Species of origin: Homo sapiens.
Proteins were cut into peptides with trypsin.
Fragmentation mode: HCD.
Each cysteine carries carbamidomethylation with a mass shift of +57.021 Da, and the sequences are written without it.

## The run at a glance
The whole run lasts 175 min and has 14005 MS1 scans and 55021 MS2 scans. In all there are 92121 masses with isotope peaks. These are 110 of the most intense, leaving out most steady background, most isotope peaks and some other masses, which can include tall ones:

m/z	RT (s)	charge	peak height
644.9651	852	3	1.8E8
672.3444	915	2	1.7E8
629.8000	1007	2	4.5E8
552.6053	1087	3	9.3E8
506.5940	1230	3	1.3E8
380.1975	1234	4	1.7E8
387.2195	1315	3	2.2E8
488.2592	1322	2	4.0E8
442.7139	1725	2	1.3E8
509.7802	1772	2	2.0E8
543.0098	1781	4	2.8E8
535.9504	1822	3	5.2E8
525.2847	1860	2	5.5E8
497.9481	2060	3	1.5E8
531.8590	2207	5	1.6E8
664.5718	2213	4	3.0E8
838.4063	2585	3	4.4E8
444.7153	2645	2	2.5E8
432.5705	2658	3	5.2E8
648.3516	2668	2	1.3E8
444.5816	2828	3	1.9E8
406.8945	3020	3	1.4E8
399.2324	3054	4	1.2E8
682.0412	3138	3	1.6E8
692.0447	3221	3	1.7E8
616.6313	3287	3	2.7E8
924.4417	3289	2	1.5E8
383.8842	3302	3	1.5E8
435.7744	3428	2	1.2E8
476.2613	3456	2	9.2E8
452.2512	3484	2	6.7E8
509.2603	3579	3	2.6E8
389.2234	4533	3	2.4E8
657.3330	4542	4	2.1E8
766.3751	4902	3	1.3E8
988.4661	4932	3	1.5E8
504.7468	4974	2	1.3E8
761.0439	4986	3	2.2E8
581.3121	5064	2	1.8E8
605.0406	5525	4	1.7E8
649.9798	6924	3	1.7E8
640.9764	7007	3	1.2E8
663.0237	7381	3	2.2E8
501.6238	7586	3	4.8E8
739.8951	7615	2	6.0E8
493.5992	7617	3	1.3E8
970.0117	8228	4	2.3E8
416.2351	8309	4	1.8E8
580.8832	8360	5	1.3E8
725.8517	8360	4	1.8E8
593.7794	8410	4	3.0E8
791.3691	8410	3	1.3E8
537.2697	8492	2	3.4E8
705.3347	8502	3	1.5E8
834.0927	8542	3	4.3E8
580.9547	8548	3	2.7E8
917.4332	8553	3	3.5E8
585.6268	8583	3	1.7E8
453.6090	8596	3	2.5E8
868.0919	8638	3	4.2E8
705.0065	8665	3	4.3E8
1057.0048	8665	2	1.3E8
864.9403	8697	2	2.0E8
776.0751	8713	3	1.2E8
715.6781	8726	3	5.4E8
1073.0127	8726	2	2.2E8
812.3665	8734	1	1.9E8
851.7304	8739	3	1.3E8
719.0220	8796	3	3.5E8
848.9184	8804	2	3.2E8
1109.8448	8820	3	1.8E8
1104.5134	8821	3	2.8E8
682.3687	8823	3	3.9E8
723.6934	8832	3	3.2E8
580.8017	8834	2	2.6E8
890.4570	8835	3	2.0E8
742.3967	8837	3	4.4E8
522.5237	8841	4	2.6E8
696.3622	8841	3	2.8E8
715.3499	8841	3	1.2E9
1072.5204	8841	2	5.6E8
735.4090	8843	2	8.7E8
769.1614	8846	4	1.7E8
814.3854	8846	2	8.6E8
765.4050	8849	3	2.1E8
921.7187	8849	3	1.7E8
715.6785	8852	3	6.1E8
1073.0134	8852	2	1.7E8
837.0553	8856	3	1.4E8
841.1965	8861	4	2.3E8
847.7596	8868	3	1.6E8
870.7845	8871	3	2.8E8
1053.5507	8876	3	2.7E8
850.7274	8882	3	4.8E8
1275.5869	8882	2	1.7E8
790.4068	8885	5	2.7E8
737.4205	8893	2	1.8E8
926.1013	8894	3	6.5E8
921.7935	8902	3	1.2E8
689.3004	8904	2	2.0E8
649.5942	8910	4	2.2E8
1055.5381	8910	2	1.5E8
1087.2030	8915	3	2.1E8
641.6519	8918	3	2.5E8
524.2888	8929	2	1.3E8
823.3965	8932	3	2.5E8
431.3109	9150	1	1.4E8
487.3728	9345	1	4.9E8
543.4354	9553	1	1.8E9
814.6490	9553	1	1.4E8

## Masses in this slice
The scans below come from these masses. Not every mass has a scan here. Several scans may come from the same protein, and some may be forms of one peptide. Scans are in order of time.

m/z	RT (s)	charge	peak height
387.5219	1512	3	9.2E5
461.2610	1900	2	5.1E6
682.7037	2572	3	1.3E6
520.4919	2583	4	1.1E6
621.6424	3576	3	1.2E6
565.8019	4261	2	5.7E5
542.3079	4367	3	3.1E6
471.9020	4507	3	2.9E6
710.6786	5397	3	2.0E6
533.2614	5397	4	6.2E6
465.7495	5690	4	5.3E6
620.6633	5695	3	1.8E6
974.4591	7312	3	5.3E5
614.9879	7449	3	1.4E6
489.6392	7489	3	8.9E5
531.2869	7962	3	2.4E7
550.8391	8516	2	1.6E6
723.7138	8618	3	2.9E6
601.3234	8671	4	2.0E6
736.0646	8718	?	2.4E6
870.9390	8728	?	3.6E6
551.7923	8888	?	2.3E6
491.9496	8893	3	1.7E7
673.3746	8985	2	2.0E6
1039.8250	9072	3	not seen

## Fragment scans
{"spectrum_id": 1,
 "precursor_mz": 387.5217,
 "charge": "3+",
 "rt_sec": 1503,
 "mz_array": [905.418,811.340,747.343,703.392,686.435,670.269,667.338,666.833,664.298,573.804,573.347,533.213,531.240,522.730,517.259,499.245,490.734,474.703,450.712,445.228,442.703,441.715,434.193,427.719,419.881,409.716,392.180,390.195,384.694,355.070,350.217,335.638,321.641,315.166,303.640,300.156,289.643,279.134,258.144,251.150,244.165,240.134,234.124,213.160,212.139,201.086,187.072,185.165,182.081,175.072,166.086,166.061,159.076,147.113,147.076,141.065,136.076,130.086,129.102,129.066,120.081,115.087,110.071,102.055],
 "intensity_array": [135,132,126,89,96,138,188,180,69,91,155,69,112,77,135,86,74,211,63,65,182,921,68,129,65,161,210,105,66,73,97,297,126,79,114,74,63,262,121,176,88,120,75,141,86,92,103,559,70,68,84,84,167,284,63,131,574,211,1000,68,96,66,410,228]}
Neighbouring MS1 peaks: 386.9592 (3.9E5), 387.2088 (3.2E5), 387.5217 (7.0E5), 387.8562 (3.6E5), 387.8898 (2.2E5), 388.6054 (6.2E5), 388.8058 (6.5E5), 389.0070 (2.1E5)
Likeliest peptide: VLHM(ox)DRNPY 99%
Source protein: Rab GDP dissociation inhibitor alpha (GDI1, P31150) (or a close relative)
Matched peaks: y1 182.081, y2 279.134, y5 664.298, y6 811.340, y7++ 474.703, y8++ 531.240, b2 213.160, b3 350.217, b6++ 384.694, b7++ 441.715, y6-CH4SO 747.343, y7-CH4SO++ 442.703, y8-CH4SO++ 499.245, y8-NH3++ 522.730, a2 185.165, int. M(ox)DRN 533.213, immonium H 110.071, immonium Y 136.076

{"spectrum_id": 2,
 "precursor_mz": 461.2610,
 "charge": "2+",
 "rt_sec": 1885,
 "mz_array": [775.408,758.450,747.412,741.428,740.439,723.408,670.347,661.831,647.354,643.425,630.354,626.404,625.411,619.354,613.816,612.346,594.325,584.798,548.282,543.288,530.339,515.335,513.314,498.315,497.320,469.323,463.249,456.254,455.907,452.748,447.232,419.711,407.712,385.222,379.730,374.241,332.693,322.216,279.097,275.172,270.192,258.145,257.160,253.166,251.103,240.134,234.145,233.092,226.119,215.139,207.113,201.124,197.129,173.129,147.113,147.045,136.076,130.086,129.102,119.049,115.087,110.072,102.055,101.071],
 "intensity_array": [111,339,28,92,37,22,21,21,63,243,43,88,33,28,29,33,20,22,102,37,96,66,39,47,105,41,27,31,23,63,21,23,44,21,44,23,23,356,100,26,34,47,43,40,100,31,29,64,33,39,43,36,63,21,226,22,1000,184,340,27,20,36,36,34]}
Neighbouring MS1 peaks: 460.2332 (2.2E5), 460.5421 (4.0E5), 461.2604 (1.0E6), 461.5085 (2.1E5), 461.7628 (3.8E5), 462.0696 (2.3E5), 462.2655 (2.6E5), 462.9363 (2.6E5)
Likeliest peptide: YDIRVQK 99%
Source protein: Synapsin-2 (SYN2, Q92777)
Matched peaks: y1 147.113, y2 275.172, y3 374.241, y4 530.339, y5 643.425, y5++ 322.216, y6 758.450, y6++ 379.730, b2 279.097, b4 548.282, b5 647.354, b6 775.408, y1-H2O 129.102, y1-NH3 130.086, y2-NH3 258.145, y4-NH3 513.314, y4-NH3++ 257.160, y5-NH3 626.404, y6-H2O 740.439, y6-NH3 741.428, a2 251.103, a5 619.354, a6 747.412, parent-NH3++ 452.748, int. IR 270.192, int. DIR 385.222, int. IRVQ 497.320, immonium Q 101.071, immonium Y 136.076

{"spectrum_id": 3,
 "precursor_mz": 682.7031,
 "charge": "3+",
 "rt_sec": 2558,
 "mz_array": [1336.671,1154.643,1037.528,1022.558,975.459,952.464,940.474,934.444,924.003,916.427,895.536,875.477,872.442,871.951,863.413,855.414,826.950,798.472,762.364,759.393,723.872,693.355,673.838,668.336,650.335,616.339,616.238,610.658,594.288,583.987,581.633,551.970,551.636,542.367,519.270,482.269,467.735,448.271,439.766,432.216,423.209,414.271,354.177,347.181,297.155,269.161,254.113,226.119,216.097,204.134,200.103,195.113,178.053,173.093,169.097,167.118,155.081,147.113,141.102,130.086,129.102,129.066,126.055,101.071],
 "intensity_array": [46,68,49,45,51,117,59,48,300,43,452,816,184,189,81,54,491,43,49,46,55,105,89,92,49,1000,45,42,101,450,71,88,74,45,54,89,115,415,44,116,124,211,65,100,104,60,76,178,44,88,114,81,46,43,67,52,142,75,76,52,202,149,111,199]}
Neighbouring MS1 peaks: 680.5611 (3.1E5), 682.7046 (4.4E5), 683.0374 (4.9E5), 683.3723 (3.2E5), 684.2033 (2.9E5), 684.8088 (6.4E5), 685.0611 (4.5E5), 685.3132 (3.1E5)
Likeliest peptide: AGAPPPSGSAVSTAPQQKPIGK 99%
Source protein: SRSF protein kinase 2 (SRPK2, P78362)
Matched peaks: y1 147.113, y2 204.134, y4 414.271, y5 542.367, y8 895.536, y8++ 448.271, y11 1154.643, y17++ 826.950, y18++ 875.477, y19++ 924.003, y19+++ 616.339, b2 129.066, b3 200.103, b4 297.155, y1-H2O 129.102, y1-NH3 130.086, a2 101.071, a4 269.161, int. AP-CO 141.102, int. TA-H2O 155.081, int. PP-CO 167.118, int. AP 169.097, int. TA 173.093, int. PP 195.113, int. GSA 216.097, int. PQ 226.119, int. PQQ 354.177, int. PQQK 482.269

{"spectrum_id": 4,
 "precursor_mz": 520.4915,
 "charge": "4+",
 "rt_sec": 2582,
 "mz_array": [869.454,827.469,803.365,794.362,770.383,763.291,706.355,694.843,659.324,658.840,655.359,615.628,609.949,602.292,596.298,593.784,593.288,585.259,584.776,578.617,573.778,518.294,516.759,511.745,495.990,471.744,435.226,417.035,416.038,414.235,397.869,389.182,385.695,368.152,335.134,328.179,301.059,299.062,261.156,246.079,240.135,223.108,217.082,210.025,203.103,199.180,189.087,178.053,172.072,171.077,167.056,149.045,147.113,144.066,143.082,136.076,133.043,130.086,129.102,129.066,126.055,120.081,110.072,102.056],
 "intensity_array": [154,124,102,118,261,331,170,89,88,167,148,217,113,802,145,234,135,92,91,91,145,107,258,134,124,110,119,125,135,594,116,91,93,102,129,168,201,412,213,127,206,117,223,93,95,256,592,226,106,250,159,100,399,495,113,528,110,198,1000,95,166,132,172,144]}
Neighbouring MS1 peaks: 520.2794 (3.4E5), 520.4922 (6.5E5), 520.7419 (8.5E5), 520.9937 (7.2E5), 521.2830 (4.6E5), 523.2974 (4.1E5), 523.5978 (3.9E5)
Likeliest peptide: DTEKECIGNYVDHEKNK 99%
Source protein: Voltage-dependent R-type calcium channel subunit alpha-1E (CACNA1E, Q15878)
Matched peaks: y1 147.113, y2 261.156, y4 518.294, y5 655.359, y5++ 328.179, y6 770.383, y6++ 385.695, y7 869.454, y7++ 435.226, y8++ 516.759, y9++ 573.778, y10++ 602.292, y11++ 658.840, y13++ 803.365, y14+++ 578.617, b2 217.082, b6 763.291, y1-H2O 129.102, y1-NH3 130.086, y10-H2O++ 593.288, y10-NH3++ 593.784, y13-H2O++ 794.362, b5-H2O 585.259, a2 189.087, int. GN 172.072, int. GNY 335.134, immonium E 102.056, immonium H 110.072, immonium C(cam) 133.043, immonium Y 136.076

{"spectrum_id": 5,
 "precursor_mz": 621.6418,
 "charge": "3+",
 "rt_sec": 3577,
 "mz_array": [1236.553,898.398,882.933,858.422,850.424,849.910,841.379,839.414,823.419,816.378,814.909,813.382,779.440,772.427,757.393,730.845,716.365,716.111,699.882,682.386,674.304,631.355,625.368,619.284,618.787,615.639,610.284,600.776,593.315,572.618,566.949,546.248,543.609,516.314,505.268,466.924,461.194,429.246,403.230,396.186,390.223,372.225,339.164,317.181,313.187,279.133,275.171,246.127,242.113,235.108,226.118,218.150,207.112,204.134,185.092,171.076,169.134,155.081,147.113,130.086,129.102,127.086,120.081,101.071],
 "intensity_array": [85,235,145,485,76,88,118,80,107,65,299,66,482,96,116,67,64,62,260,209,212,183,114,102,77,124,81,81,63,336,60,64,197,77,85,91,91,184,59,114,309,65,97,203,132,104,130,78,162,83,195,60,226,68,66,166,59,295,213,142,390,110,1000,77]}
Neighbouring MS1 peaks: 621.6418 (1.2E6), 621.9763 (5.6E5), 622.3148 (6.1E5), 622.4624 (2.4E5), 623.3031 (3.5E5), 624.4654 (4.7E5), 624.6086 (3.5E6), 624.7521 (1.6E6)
Likeliest peptide: FSDDHYRVAGAQIQGAK 99%
Source protein: NAD(P) transhydrogenase, mitochondrial (NNT, Q13423)
Matched peaks: y1 147.113, y2 218.150, y3 275.171, y4 403.230, y5 516.314, y8 772.427, y12++ 631.355, y13++ 699.882, y14++ 757.393, y14+++ 505.268, y15++ 814.909, y15+++ 543.609, y16++ 858.422, y16+++ 572.618, b2 235.108, b7++ 461.194, b9++ 546.248, b11++ 610.284, b12++ 674.304, b13++ 730.845, y1-H2O 129.102, y1-NH3 130.086, b16-H2O++ 849.910, a2 207.112, parent-H2O+++ 615.639, int. AQI 313.187, immonium Q 101.071, immonium F 120.081

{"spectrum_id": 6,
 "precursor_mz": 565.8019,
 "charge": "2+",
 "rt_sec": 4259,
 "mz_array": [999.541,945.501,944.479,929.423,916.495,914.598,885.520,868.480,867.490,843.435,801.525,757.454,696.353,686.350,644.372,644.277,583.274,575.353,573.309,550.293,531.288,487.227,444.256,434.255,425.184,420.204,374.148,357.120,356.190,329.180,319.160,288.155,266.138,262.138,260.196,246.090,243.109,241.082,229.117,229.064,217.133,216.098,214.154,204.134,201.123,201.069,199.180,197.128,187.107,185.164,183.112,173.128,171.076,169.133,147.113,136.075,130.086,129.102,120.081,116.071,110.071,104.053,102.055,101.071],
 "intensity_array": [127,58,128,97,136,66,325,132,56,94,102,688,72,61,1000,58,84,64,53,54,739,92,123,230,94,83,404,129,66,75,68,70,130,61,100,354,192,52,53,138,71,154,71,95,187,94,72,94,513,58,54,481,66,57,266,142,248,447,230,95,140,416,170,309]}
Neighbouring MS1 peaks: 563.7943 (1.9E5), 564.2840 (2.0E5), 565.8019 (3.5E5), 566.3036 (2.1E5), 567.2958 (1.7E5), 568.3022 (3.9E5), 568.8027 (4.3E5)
Likeliest peptide: MNQLLSRTPA 99%
Source protein: Synapsin-2 (SYN2, Q92777)
Matched peaks: y2 187.107, y3 288.155, y4 444.256, y5 531.288, y6 644.372, y7 757.454, y8 885.520, b2 246.090, b3 374.148, b4 487.227, y8-NH3 868.480, y8-H2O++ 434.255, b2-NH3 229.064, b3-NH3 357.120, int. LS-CO 173.128, int. LS-H2O 183.112, int. LS 201.123, int. NQ 243.109, int. NQL 356.190, immonium Q 101.071, immonium M 104.053

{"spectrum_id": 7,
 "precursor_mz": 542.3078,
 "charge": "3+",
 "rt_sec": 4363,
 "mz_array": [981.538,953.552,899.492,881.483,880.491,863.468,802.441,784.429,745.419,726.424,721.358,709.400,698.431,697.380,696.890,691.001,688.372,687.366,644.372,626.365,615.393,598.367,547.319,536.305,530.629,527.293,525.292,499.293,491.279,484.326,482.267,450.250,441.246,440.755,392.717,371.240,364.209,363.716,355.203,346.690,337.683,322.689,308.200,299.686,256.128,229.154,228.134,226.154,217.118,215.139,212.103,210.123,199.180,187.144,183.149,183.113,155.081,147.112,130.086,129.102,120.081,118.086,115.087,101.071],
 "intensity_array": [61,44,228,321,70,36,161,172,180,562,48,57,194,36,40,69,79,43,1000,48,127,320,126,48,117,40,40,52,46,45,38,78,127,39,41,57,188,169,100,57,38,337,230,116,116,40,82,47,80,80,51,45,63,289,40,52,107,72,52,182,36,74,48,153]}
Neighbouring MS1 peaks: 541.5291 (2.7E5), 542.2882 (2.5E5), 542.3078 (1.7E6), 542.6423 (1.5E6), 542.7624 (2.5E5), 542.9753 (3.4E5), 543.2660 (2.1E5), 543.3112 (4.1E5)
Likeliest peptide: TLRLNQPGTPTRTAV 99%
Source protein: Dual specificity mitogen-activated protein kinase kinase 2 (MAP2K2, P36507)
Matched peaks: y1 118.086, y5 547.319, y6 644.372, y6++ 322.689, y7 745.419, y8 802.441, y9 899.492, y9++ 450.250, b2 215.139, b3 371.240, b4 484.326, b5 598.367, b5++ 299.686, b6 726.424, b6++ 363.716, b8 880.491, b8++ 440.755, b9 981.538, b9++ 491.279, y6-H2O 626.365, y7-H2O++ 364.209, y8-H2O 784.429, y8-H2O++ 392.717, y9-H2O 881.483, y9-H2O++ 441.246, y13-H2O++ 696.890, y13-NH3++ 697.380, b6-NH3 709.400, b6-NH3++ 355.203, b8-NH3 863.468, b9-H2O++ 482.267, a2 187.144, a6 698.431, a9 953.552, parent-H2O+++ 536.305, int. PG 155.081, int. LN 228.134, int. PGT 256.128, int. PTRTA 527.293, immonium Q 101.071

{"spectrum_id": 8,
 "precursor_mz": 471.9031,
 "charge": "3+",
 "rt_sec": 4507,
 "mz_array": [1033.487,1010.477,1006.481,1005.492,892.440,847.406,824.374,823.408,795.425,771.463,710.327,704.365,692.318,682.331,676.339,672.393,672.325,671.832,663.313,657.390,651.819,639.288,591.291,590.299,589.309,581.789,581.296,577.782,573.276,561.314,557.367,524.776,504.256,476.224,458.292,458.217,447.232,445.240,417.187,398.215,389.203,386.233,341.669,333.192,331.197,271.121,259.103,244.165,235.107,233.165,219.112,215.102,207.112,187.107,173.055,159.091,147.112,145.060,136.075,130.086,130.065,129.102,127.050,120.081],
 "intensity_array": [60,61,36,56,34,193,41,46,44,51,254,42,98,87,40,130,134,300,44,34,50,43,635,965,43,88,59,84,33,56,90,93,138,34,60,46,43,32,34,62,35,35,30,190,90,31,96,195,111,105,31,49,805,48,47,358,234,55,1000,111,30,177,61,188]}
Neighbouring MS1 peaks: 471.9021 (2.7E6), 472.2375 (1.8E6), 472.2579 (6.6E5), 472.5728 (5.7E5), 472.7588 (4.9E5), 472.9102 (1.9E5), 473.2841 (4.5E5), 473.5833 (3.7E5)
Likeliest peptide: AYMRTSISGNWK 99%
Source protein: Synapsin-2 (SYN2, Q92777) (or a close relative)
Matched peaks: y1 147.112, y2 333.192, y3 447.232, y4 504.256, y5 591.291, y6 704.365, y9++ 524.776, y10++ 590.299, y11++ 671.832, b2 235.107, b6 710.327, b7 823.408, y1-H2O 129.102, y1-NH3 130.086, y5-H2O 573.276, y10-H2O++ 581.296, y10-NH3++ 581.789, y11-NH3++ 663.313, b6-H2O 692.318, a2 207.112, a6 682.331, int. SG-H2O 127.050, int. SG 145.060, int. SGN 259.103, int. TSIS 389.203, int. MRTS 476.224, immonium Y 136.075, immonium W 159.091

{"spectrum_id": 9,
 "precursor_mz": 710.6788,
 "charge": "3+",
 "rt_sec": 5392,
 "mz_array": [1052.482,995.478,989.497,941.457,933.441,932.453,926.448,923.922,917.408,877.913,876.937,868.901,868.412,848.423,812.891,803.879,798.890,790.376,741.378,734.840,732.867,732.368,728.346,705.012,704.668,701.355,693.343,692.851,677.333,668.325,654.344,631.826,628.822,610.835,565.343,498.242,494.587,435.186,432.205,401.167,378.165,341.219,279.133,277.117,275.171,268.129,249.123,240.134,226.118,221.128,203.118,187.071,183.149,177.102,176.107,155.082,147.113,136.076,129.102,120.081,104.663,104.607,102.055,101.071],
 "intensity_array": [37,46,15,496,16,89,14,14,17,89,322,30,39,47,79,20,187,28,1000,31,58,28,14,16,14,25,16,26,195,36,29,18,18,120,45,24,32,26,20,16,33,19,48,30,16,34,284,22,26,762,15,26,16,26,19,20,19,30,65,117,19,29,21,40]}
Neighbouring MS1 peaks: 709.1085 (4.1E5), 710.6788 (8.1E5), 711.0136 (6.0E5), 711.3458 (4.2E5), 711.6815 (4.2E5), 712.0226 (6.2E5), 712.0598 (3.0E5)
Likeliest peptide: TFEGVDPQTTSMRDVYRK 99%
Source protein: Rab GDP dissociation inhibitor alpha (GDI1, P31150)
Matched peaks: y1 147.113, y4 565.343, y10++ 628.822, y11++ 692.851, y12++ 741.378, y13++ 798.890, y14++ 848.423, y15++ 876.937, y16++ 941.457, b2 249.123, b3 378.165, b4 435.186, y1-H2O 129.102, y12-H2O++ 732.368, y12-NH3++ 732.867, y13-NH3++ 790.376, y16-H2O++ 932.453, a2 221.128, parent-H2O+++ 704.668, int. EG 187.071, int. PQ 226.118, int. FE 277.117, int. EGVD 401.167, immonium Q 101.071, immonium E 102.055, immonium F 120.081, immonium Y 136.076

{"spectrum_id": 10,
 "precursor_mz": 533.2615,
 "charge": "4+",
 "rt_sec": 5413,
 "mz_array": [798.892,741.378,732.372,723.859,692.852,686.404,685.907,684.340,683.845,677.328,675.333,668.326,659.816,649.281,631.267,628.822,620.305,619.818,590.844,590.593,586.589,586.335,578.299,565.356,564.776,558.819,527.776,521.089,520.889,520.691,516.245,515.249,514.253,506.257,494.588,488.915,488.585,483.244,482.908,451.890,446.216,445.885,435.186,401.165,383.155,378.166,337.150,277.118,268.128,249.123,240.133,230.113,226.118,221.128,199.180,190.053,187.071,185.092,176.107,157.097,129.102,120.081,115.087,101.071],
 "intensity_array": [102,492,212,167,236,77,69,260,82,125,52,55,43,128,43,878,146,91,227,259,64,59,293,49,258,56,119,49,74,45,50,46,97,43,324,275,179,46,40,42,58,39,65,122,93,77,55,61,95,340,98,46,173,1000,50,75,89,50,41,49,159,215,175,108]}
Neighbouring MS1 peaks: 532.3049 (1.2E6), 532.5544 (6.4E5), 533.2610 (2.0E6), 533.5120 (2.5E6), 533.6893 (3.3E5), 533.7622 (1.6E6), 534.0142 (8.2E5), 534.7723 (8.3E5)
The same neutral mass as scan 9, at another charge and at about the same time. Shared peaks include scan 9's b2, b3, b4, y10++, y11++, y12++ and y13++.
Likeliest peptide: TFEGVDPQTTSMRDVYRK 99%
Source protein: Rab GDP dissociation inhibitor alpha (GDI1, P31150)
Matched peaks: y8++ 527.776, y9++ 578.299, y10++ 628.822, y11++ 692.852, y12++ 741.378, y12+++ 494.588, y13++ 798.892, b2 249.123, b3 378.166, b4 435.186, b6 649.281, y1-H2O 129.102, y10-H2O++ 619.818, y10-NH3++ 620.305, y11-H2O++ 683.845, y11-NH3++ 684.340, y12-H2O++ 732.372, b5-H2O 516.245, b6-H2O 631.267, a2 221.128, int. GV 157.097, int. EG 187.071, int. PQ 226.118, int. QT 230.113, int. FE 277.118, int. EGVD 401.165, immonium Q 101.071, immonium F 120.081

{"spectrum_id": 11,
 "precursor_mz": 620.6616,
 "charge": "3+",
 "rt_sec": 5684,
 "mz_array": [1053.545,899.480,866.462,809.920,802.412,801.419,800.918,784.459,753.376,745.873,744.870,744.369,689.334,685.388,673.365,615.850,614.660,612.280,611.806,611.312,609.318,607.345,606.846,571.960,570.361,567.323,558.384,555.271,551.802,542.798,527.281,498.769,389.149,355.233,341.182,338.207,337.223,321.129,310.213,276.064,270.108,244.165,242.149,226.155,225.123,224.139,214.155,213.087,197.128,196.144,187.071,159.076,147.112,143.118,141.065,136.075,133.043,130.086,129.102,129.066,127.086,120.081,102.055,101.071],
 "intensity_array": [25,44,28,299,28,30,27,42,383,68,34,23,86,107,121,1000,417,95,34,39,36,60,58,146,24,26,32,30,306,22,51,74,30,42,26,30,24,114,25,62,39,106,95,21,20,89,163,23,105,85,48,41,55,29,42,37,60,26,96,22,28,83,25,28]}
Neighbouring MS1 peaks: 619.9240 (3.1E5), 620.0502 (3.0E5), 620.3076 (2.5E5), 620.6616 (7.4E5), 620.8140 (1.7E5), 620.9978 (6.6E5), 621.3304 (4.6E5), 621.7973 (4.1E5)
Likeliest peptide: QLICDPSYIPDRVRK 99%
Source protein: Rab GDP dissociation inhibitor alpha (GDI1, P31150)
Matched peaks: y1 147.112, y4 558.384, y9++ 567.323, y10++ 615.850, y11++ 673.365, y12++ 753.376, y13++ 809.920, y14++ 866.462, b2 242.149, b3 355.233, y1-H2O 129.102, y1-NH3 130.086, y10-H2O++ 606.846, y12-H2O++ 744.369, y12-NH3++ 744.870, y13-H2O++ 800.918, b2-H2O 224.139, b2-NH3 225.123, b3-H2O 337.223, b3-NH3 338.207, b5-H2O 612.280, a1 101.071, a2 214.155, parent-H2O+++ 614.660, int. DP 213.087, int. CD 276.064, int. ICD 389.149, immonium C(cam) 133.043, immonium Y 136.075, y10-H2O++ 13C 607.345, y13-H2O++ 13C 801.419
Likely interfering peptide: GEGPDVDVNLPK, 2+, precursor 620.31. Ions: b2 187.071, y2 244.165, y5 570.361, y6 685.388, y7 784.459, y8 899.480

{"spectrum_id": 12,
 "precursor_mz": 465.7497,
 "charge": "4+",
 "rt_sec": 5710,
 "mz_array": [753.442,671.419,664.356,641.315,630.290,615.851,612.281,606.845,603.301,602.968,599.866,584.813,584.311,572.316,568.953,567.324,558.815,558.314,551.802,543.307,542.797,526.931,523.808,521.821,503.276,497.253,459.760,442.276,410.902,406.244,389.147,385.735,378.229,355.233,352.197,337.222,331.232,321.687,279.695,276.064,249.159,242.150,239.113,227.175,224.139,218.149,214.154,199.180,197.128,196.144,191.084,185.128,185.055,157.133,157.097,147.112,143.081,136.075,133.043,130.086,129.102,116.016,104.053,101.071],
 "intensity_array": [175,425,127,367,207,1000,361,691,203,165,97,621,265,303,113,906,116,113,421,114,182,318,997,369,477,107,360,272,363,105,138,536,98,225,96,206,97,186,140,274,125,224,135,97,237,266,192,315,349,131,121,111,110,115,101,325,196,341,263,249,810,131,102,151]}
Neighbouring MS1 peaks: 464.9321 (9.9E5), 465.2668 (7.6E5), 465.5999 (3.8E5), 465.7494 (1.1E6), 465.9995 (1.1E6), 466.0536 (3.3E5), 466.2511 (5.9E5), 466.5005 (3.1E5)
The same neutral mass as scan 11, in a different charge state and at about the same time. Shared peaks include that scan's b2, b3, y1, y9++ and y10++.
Likeliest peptide: QLICDPSYIPDRVRK 99%
Source protein: Rab GDP dissociation inhibitor alpha (GDI1, P31150)
Matched peaks: y1 147.112, y4++ 279.695, y6++ 385.735, y7++ 442.276, y8++ 523.808, y9++ 567.324, y10++ 615.851, y10+++ 410.902, b2 242.150, b3 355.233, b5 630.290, y1-H2O 129.102, y1-NH3 130.086, y6-NH3 753.442, y9-H2O++ 558.314, y9-NH3++ 558.815, y10-H2O++ 606.845, y11-H2O++ 664.356, b2-H2O 224.139, b3-H2O 337.222, b4-H2O 497.253, b5-H2O 612.281, a1 101.071, a2 214.154, int. LI-CO 199.180, int. LI 227.175, int. CD 276.064, int. ICD 389.147, immonium C(cam) 133.043, immonium Y 136.075

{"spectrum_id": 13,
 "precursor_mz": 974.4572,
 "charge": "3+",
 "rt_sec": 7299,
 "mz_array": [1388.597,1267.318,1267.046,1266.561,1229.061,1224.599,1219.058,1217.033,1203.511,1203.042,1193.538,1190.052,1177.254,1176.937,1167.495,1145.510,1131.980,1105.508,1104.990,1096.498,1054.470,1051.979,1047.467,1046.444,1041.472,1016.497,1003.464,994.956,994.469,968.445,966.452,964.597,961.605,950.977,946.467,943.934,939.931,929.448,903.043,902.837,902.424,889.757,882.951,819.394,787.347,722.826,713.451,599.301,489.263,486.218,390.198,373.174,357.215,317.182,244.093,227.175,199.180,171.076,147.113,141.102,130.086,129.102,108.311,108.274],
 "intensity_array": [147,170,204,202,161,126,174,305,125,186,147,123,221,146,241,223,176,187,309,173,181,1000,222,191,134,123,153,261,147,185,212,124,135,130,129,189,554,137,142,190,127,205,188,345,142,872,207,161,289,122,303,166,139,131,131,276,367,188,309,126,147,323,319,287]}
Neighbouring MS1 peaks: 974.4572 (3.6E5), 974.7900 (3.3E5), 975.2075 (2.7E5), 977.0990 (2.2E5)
Likeliest peptide: IIEEN(deam)ITSAAPSNDQDGEYCPEVKLK 65%; IIEENITSAAPSNDQDGEYCPEVKLK picked at isotope +1 10%; something else 25%
Source protein: SRSF protein kinase 2 (SRPK2, P78362), if the peptide is right
Matched peaks (top candidate): y1 147.113, y6 713.451, y16++ 939.931, y19++ 1054.470, y20++ 1104.990, y22++ 1219.058, b2 227.175, y1-H2O 129.102, y1-NH3 130.086, y17-H2O++ 966.452, y20-NH3++ 1096.498, a2 199.180, parent-H2O+++ 968.445

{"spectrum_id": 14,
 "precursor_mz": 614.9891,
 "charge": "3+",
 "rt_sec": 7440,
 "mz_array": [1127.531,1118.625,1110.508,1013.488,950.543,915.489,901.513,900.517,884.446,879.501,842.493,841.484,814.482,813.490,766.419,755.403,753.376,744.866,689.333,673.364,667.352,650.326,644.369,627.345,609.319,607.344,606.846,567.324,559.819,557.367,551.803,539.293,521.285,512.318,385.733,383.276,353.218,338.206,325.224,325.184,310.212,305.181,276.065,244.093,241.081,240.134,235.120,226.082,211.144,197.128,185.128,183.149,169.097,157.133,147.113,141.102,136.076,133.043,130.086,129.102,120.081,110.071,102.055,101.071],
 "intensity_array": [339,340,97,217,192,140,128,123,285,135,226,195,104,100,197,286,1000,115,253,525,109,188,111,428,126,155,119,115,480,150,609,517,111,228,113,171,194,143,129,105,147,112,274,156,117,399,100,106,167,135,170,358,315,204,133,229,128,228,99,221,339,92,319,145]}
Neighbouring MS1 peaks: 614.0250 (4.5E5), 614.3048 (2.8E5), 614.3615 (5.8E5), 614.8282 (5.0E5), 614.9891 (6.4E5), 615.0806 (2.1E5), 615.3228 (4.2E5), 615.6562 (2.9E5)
Against scan 11, this peptide measures about 17.02 Da lighter. Recurring here: scan 11's y1, y9++, y11++ and y12++. Shifted by that mass: that scan's b3 to 338.206.
Likeliest peptide: (pyro)-QLICDPSYIPDRVRK 90%
Source protein: Rab GDP dissociation inhibitor alpha (GDI1, P31150)
Matched peaks: y1 147.113, y6++ 385.733, y9++ 567.324, y11++ 673.364, y12++ 753.376, b3 338.206, y1-H2O 129.102, y1-NH3 130.086, y10-H2O++ 606.846, y12-NH3++ 744.866, a2 197.128, a3 310.212, parent-NH3+++ 609.319, immonium Q 101.071, immonium C(cam) 133.043, immonium Y 136.076, y10-H2O++ 13C 607.344

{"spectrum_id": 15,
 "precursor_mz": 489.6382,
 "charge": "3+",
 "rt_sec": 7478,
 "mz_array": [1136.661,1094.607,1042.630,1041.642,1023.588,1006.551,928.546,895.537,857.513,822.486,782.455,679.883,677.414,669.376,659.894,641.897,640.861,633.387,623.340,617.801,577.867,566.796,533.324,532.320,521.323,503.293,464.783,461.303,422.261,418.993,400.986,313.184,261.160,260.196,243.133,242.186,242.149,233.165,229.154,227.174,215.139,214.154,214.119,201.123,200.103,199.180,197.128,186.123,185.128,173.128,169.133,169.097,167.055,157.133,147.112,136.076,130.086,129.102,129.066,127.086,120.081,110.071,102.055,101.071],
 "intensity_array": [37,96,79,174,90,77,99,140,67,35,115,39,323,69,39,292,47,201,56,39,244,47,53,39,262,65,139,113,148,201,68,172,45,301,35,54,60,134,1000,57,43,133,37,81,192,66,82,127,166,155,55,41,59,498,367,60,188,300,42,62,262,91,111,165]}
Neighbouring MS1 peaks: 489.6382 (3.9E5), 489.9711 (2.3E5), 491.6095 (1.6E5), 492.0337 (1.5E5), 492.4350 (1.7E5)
Likeliest peptide: LAQILAARQLEIK 99%
Source protein: Deubiquitinase OTUD6B (OTUD6B, Q8N6M0)
Matched peaks: y1 147.112, y2 260.196, y7 857.513, y8 928.546, y8++ 464.783, y9 1041.642, y9++ 521.323, y10++ 577.867, y11++ 641.897, y12++ 677.414, b2 185.128, b3 313.184, y1-H2O 129.102, y1-NH3 130.086, y2-H2O 242.186, y11-NH3++ 633.387, a2 157.133, int. IL-CO 199.180, int. AQ 200.103, int. QI-CO 214.154, int. LE-CO 215.139, int. IL 227.174, int. QI 242.149, int. LE 243.133, immonium Q 101.071, immonium E 102.055

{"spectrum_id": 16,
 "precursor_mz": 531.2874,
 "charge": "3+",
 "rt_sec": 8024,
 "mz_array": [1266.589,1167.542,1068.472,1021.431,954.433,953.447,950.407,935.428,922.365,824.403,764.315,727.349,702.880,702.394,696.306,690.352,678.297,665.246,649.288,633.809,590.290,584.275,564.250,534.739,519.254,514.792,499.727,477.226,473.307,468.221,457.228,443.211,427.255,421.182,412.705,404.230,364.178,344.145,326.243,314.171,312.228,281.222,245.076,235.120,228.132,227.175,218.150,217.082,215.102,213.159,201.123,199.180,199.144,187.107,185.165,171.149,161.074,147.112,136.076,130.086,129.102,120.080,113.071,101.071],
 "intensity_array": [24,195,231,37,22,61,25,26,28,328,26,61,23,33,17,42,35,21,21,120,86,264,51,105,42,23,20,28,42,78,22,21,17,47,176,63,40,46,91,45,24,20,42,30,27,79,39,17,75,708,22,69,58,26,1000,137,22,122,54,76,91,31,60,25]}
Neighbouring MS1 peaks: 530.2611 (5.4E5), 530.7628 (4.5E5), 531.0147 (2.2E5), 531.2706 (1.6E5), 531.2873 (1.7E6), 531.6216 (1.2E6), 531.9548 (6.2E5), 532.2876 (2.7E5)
Likeliest peptide: VLLVVDEPHADWAK 99%
Source protein: Synapsin-2 (SYN2, Q92777)
Matched peaks: y1 147.112, y2 218.150, y3 404.230, y4 519.254, y5 590.290, y6 727.349, y6++ 364.178, y7 824.403, y7++ 412.705, y8 953.447, y8++ 477.226, y9 1068.472, y9++ 534.739, y10 1167.542, y10++ 584.275, y11++ 633.809, y12++ 690.352, b2 213.159, b3 326.243, y1-H2O 129.102, y1-NH3 130.086, y2-NH3 201.123, y8-H2O 935.428, y8-H2O++ 468.221, a2 185.165, int. VV-CO 171.149, int. VD-CO 187.107, int. VV 199.144, int. LL-CO 199.180, int. VD 215.102, int. DE-CO 217.082, int. LL 227.175, int. PH 235.120, int. DE 245.076, int. LVV 312.228, int. VVD 314.171, int. VDE 344.145, int. PHAD 421.182, int. LVVD 427.255, int. VVDE 443.211, int. PHADWA 678.297

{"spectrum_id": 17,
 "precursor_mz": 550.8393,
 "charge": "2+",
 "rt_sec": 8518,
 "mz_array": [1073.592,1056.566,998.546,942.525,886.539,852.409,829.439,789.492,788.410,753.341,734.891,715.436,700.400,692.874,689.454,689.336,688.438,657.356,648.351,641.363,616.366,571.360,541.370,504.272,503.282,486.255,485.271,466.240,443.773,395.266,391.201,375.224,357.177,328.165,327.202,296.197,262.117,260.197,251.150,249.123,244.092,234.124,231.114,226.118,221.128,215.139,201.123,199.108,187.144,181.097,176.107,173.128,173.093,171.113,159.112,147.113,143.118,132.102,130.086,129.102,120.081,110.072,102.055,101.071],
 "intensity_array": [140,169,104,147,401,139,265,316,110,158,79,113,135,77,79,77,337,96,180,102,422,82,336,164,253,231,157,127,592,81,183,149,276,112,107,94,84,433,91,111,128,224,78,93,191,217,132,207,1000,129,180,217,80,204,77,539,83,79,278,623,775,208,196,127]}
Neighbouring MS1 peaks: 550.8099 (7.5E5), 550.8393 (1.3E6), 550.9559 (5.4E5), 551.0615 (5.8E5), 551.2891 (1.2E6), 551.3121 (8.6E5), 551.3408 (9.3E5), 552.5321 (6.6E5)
Likeliest peptide: TLPTFPVVVK 99%
Source protein: Synapsin-2 (SYN2, Q92777)
Matched peaks: y1 147.113, y5 541.370, y6 688.438, y7 789.492, y8 886.539, y8++ 443.773, b2 215.139, b6 657.356, y1-H2O 129.102, y1-NH3 130.086, a2 187.144, int. PVV 296.197, int. PVVV 395.266, int. PTFPVV 641.363, immonium F 120.081

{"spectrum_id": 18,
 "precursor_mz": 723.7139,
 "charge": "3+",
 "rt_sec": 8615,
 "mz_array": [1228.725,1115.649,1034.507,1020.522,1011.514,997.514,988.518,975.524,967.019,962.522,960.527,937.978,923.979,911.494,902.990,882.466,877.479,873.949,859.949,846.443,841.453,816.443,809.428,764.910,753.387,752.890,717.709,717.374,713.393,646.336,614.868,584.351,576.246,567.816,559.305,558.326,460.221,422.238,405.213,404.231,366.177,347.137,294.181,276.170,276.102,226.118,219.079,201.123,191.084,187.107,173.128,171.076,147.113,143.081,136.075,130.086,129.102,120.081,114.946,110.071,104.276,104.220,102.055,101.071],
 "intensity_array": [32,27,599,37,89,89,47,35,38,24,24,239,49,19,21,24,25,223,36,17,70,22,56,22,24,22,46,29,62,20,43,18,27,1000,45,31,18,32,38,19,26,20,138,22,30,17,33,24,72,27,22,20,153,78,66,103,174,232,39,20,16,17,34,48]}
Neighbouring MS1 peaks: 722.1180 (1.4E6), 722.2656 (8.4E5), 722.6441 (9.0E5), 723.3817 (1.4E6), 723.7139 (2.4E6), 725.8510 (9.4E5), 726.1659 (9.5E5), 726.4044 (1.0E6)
Likeliest peptide: SMGAIVRGFDTRAAALEQFK picked at isotope +1 99%
Source protein: NAD(P) transhydrogenase, mitochondrial (NNT, Q13423)
Matched peaks: y1 147.113, y2 294.181, y3 422.238, y8 877.479, y10++ 567.816, y16++ 911.494, y18++ 975.524, b2 219.079, b3 276.102, b4 347.137, b5 460.221, b10 1034.507, b12++ 646.336, b14++ 717.374, b15++ 752.890, b16++ 809.428, b17++ 873.949, b18++ 937.978, b19++ 1011.514, y1-H2O 129.102, y1-NH3 130.086, y2-H2O 276.170, y3-H2O 404.231, y3-NH3 405.213, y10-NH3++ 559.305, y15-NH3++ 846.443, y16-NH3++ 902.990, y18-NH3++ 967.019, a2 191.084, parent-NH3+++ 717.709, int. AA 143.081, immonium Q 101.071, immonium E 102.055, immonium F 120.081, b15++ 13C 753.387

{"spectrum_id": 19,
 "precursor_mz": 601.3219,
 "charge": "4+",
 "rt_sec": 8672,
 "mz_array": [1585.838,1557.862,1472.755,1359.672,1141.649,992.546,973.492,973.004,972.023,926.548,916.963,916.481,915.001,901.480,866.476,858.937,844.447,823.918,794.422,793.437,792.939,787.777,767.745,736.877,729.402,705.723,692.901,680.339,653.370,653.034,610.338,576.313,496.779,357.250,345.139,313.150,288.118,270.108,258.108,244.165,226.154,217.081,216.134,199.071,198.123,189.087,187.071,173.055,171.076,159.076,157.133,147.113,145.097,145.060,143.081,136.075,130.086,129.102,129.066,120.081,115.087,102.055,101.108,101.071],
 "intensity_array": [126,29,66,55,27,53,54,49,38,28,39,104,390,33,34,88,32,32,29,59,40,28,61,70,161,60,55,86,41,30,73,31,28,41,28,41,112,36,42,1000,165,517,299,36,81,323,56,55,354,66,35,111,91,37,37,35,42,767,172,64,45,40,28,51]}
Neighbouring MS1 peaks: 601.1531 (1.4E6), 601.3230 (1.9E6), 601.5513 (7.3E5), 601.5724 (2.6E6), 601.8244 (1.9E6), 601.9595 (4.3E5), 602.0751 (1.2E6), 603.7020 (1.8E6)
Likeliest peptide: TDAASKPFAEVRILSCGELIPK 99%
Source protein: Peptidyl-prolyl cis-trans isomerase G (PPIG, Q13427)
Matched peaks: y1 147.113, y2 244.165, y3 357.250, y12++ 692.901, y14++ 792.939, y15++ 866.476, y16++ 915.001, y16+++ 610.338, y17+++ 653.034, y19+++ 705.723, y20+++ 729.402, y21+++ 767.745, b2 217.081, b3 288.118, y1-H2O 129.102, y1-NH3 130.086, y2-H2O 226.154, b2-H2O 199.071, b3-H2O 270.108, a2 189.087, int. AA-CO 115.087, int. AA 143.081, int. AS 159.076, int. DA 187.071, int. SK-H2O 198.123, int. SK 216.134, int. DAA 258.108, int. DAAS 345.139, immonium K 101.108, immonium E 102.055, immonium F 120.081, y17+++ 13C 653.370, y14++ 13C 793.437

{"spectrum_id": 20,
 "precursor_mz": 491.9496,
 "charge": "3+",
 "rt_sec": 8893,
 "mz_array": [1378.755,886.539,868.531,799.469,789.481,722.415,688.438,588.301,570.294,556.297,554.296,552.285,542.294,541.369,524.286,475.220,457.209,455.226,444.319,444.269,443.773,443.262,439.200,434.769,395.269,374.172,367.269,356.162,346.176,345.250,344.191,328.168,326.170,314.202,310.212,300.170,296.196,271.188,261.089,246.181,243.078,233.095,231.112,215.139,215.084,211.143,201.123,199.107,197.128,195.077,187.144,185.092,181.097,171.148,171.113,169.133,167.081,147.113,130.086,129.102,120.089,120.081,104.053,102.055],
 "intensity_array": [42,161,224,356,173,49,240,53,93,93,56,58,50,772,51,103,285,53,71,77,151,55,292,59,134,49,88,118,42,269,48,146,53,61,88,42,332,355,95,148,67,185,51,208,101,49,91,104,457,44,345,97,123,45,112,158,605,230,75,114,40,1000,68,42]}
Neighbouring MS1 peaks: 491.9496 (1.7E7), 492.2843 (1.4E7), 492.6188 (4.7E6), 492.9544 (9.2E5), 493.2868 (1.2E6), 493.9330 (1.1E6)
Relative to scan 17, this peptide measures about 373.16 Da heavier. The peaks in common include that scan's y1, y5, y6, y7, y8 and y8++. Shifted by that mass: that scan's b2 to 588.301 (b5 here).
Likeliest peptide: EMLTLPTFPVVVK 99%
Source protein: Synapsin-2 (SYN2, Q92777)
Matched peaks: y1 147.113, y2 246.181, y3 345.250, y4 444.319, y5 541.369, y5++ 271.188, y6 688.438, y7 789.481, y8 886.539, y8++ 443.773, b2 261.089, b3 374.172, b4 475.220, b5 588.301, y1-H2O 129.102, y1-NH3 130.086, y8-H2O 868.531, y8-H2O++ 434.769, b2-H2O 243.078, b3-H2O 356.162, b4-H2O 457.209, b5-H2O 570.294, a1 102.055, a2 233.095, a3 346.176, int. PV-CO 169.133, int. PT-CO 171.113, int. PT-H2O 181.097, int. LT-CO 187.144, int. PV 197.128, int. PT 199.107, int. LP 211.143, int. LT 215.139, int. PVV 296.196, int. FPVV 443.262, int. PTFPV 542.294, immonium M 104.053, immonium F 120.081

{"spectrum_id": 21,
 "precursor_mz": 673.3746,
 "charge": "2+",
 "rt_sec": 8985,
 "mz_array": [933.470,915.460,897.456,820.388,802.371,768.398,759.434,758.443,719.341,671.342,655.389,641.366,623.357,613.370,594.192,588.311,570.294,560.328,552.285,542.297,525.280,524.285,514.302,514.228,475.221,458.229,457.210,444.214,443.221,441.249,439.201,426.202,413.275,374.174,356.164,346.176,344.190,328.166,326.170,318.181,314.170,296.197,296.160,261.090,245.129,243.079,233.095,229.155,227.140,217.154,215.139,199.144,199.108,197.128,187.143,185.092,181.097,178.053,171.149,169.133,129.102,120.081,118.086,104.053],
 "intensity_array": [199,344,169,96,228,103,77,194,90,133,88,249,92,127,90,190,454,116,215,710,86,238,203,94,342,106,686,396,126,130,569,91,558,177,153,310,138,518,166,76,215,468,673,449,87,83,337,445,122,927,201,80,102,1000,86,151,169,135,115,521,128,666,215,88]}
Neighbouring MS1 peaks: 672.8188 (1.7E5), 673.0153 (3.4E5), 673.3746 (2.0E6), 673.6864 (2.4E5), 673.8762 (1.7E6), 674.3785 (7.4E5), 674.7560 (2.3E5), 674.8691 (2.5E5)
Compared with scan 20, the neutral mass is about 128.09 Da lighter. The peaks in common include scan 20's b2, b3, b4 and b5. Moved by the same mass: that scan's y2 to 118.086 (y1 here), y3 to 217.154 (y2 here), y5 to 413.275 (y4 here), y8 to 758.443 (y7 here).
Likeliest peptide: EMLTLPTFPVVV 99%
Source protein: Synapsin-2 (SYN2, Q92777)
Matched peaks: y1 118.086, y2 217.154, y4 413.275, y7 758.443, b2 261.090, b3 374.174, b4 475.221, b5 588.311, b8 933.470, y2-H2O 199.144, b2-H2O 243.079, b3-H2O 356.164, b4-H2O 457.210, b5-H2O 570.294, b7-H2O 768.398, b8-H2O 915.460, a2 233.095, a3 346.176, int. PVV 296.197, int. PTFPV 542.297, int. PTFPVV 641.366, immonium M 104.053, immonium F 120.081

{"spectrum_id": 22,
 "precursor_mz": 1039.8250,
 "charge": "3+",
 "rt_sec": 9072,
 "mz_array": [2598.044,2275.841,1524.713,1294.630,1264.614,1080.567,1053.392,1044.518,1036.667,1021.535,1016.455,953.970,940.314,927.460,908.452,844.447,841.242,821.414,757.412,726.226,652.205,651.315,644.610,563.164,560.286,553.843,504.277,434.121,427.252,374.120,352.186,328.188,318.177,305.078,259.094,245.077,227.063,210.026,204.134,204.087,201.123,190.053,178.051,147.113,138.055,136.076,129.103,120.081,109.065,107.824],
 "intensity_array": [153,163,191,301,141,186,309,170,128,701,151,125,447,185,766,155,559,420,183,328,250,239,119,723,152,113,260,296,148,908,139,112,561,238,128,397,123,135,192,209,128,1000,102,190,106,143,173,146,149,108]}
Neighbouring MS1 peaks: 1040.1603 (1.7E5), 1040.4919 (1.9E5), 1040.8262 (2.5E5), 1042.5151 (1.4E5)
Likeliest peptide: (ac)-M(ox)DEEYDVIVLGTGLTECILSGIM(ox)SVNGK 99%
Source protein: Rab GDP dissociation inhibitor alpha (GDI1, P31150)
Matched peaks: y1 147.113, y2 204.134, y3 318.177, y5 504.277, y6 651.315, y8 821.414, y9 908.452, y10 1021.535, y12 1294.630, y14 1524.713, b1 190.053, b2 305.078, b3 434.121, b4 563.164, b5 726.226, b6 841.242, b7 940.314, b8 1053.392, y1-H2O 129.103, y9-CH4SO 844.447, y21-H2O++ 1080.567, int. LS 201.123, int. DE 245.077, int. EE 259.094, int. DVI 328.188, int. DEE 374.120, int. DVIV 427.252, immonium Y 136.076

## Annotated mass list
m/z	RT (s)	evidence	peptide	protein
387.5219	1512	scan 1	VLHM(ox)DRNPY	GDI1 (or a close relative)
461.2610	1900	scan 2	YDIRVQK	SYN2
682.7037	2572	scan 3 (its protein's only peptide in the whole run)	AGAPPPSGSAVSTAPQQKPIGK	SRPK2 (rests on one peptide)
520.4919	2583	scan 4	DTEKECIGNYVDHEKNK	CACNA1E
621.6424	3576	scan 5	FSDDHYRVAGAQIQGAK	NNT
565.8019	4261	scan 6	MNQLLSRTPA	SYN2
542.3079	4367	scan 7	TLRLNQPGTPTRTAV	MAP2K2
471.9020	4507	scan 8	AYMRTSISGNWK	SYN2 (or a close relative)
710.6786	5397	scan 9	TFEGVDPQTTSMRDVYRK	GDI1
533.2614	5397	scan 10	TFEGVDPQTTSMRDVYRK	GDI1
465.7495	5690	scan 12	QLICDPSYIPDRVRK	GDI1
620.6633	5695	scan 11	QLICDPSYIPDRVRK	GDI1
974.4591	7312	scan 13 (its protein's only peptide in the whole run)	IIEEN(deam)ITSAAPSNDQDGEYCPEVKLK (uncertain)	SRPK2, if the peptide is right (rests on one peptide)
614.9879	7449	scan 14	(pyro)-QLICDPSYIPDRVRK	GDI1
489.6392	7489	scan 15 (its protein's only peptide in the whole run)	LAQILAARQLEIK	OTUD6B (rests on one peptide)
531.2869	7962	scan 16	VLLVVDEPHADWAK	SYN2
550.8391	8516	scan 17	TLPTFPVVVK	SYN2
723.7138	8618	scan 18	SMGAIVRGFDTRAAALEQFK picked at isotope +1	NNT
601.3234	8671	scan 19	TDAASKPFAEVRILSCGELIPK	PPIG
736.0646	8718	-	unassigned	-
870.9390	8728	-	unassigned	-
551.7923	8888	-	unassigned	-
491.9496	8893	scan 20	EMLTLPTFPVVVK	SYN2
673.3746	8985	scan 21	EMLTLPTFPVVV	SYN2
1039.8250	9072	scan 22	(ac)-M(ox)DEEYDVIVLGTGLTECILSGIM(ox)SVNGK	GDI1

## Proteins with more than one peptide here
- Scans 1, 9, 10, 11, 12, 14 and 22: 4 peptides of Rab GDP dissociation inhibitor alpha (GDI1, P31150). These scans cover residues 1-28, 30-38, 157-174 and 279-293 of its 447 residues. 1 of the peptides could also come from a close relative.
- Scans 2, 6, 8, 16, 17, 20 and 21: 7 peptides of Synapsin-2 (SYN2, Q92777). These scans cover residues 115-128, 257-269, 312-318, 325-336 and 414-423 of its 582 residues. 1 of the peptides could also come from a close relative.
- Scans 5 and 18: 2 peptides of NAD(P) transhydrogenase, mitochondrial (NNT, Q13423). These scans cover residues 101-117 and 248-267 of its 1086 residues.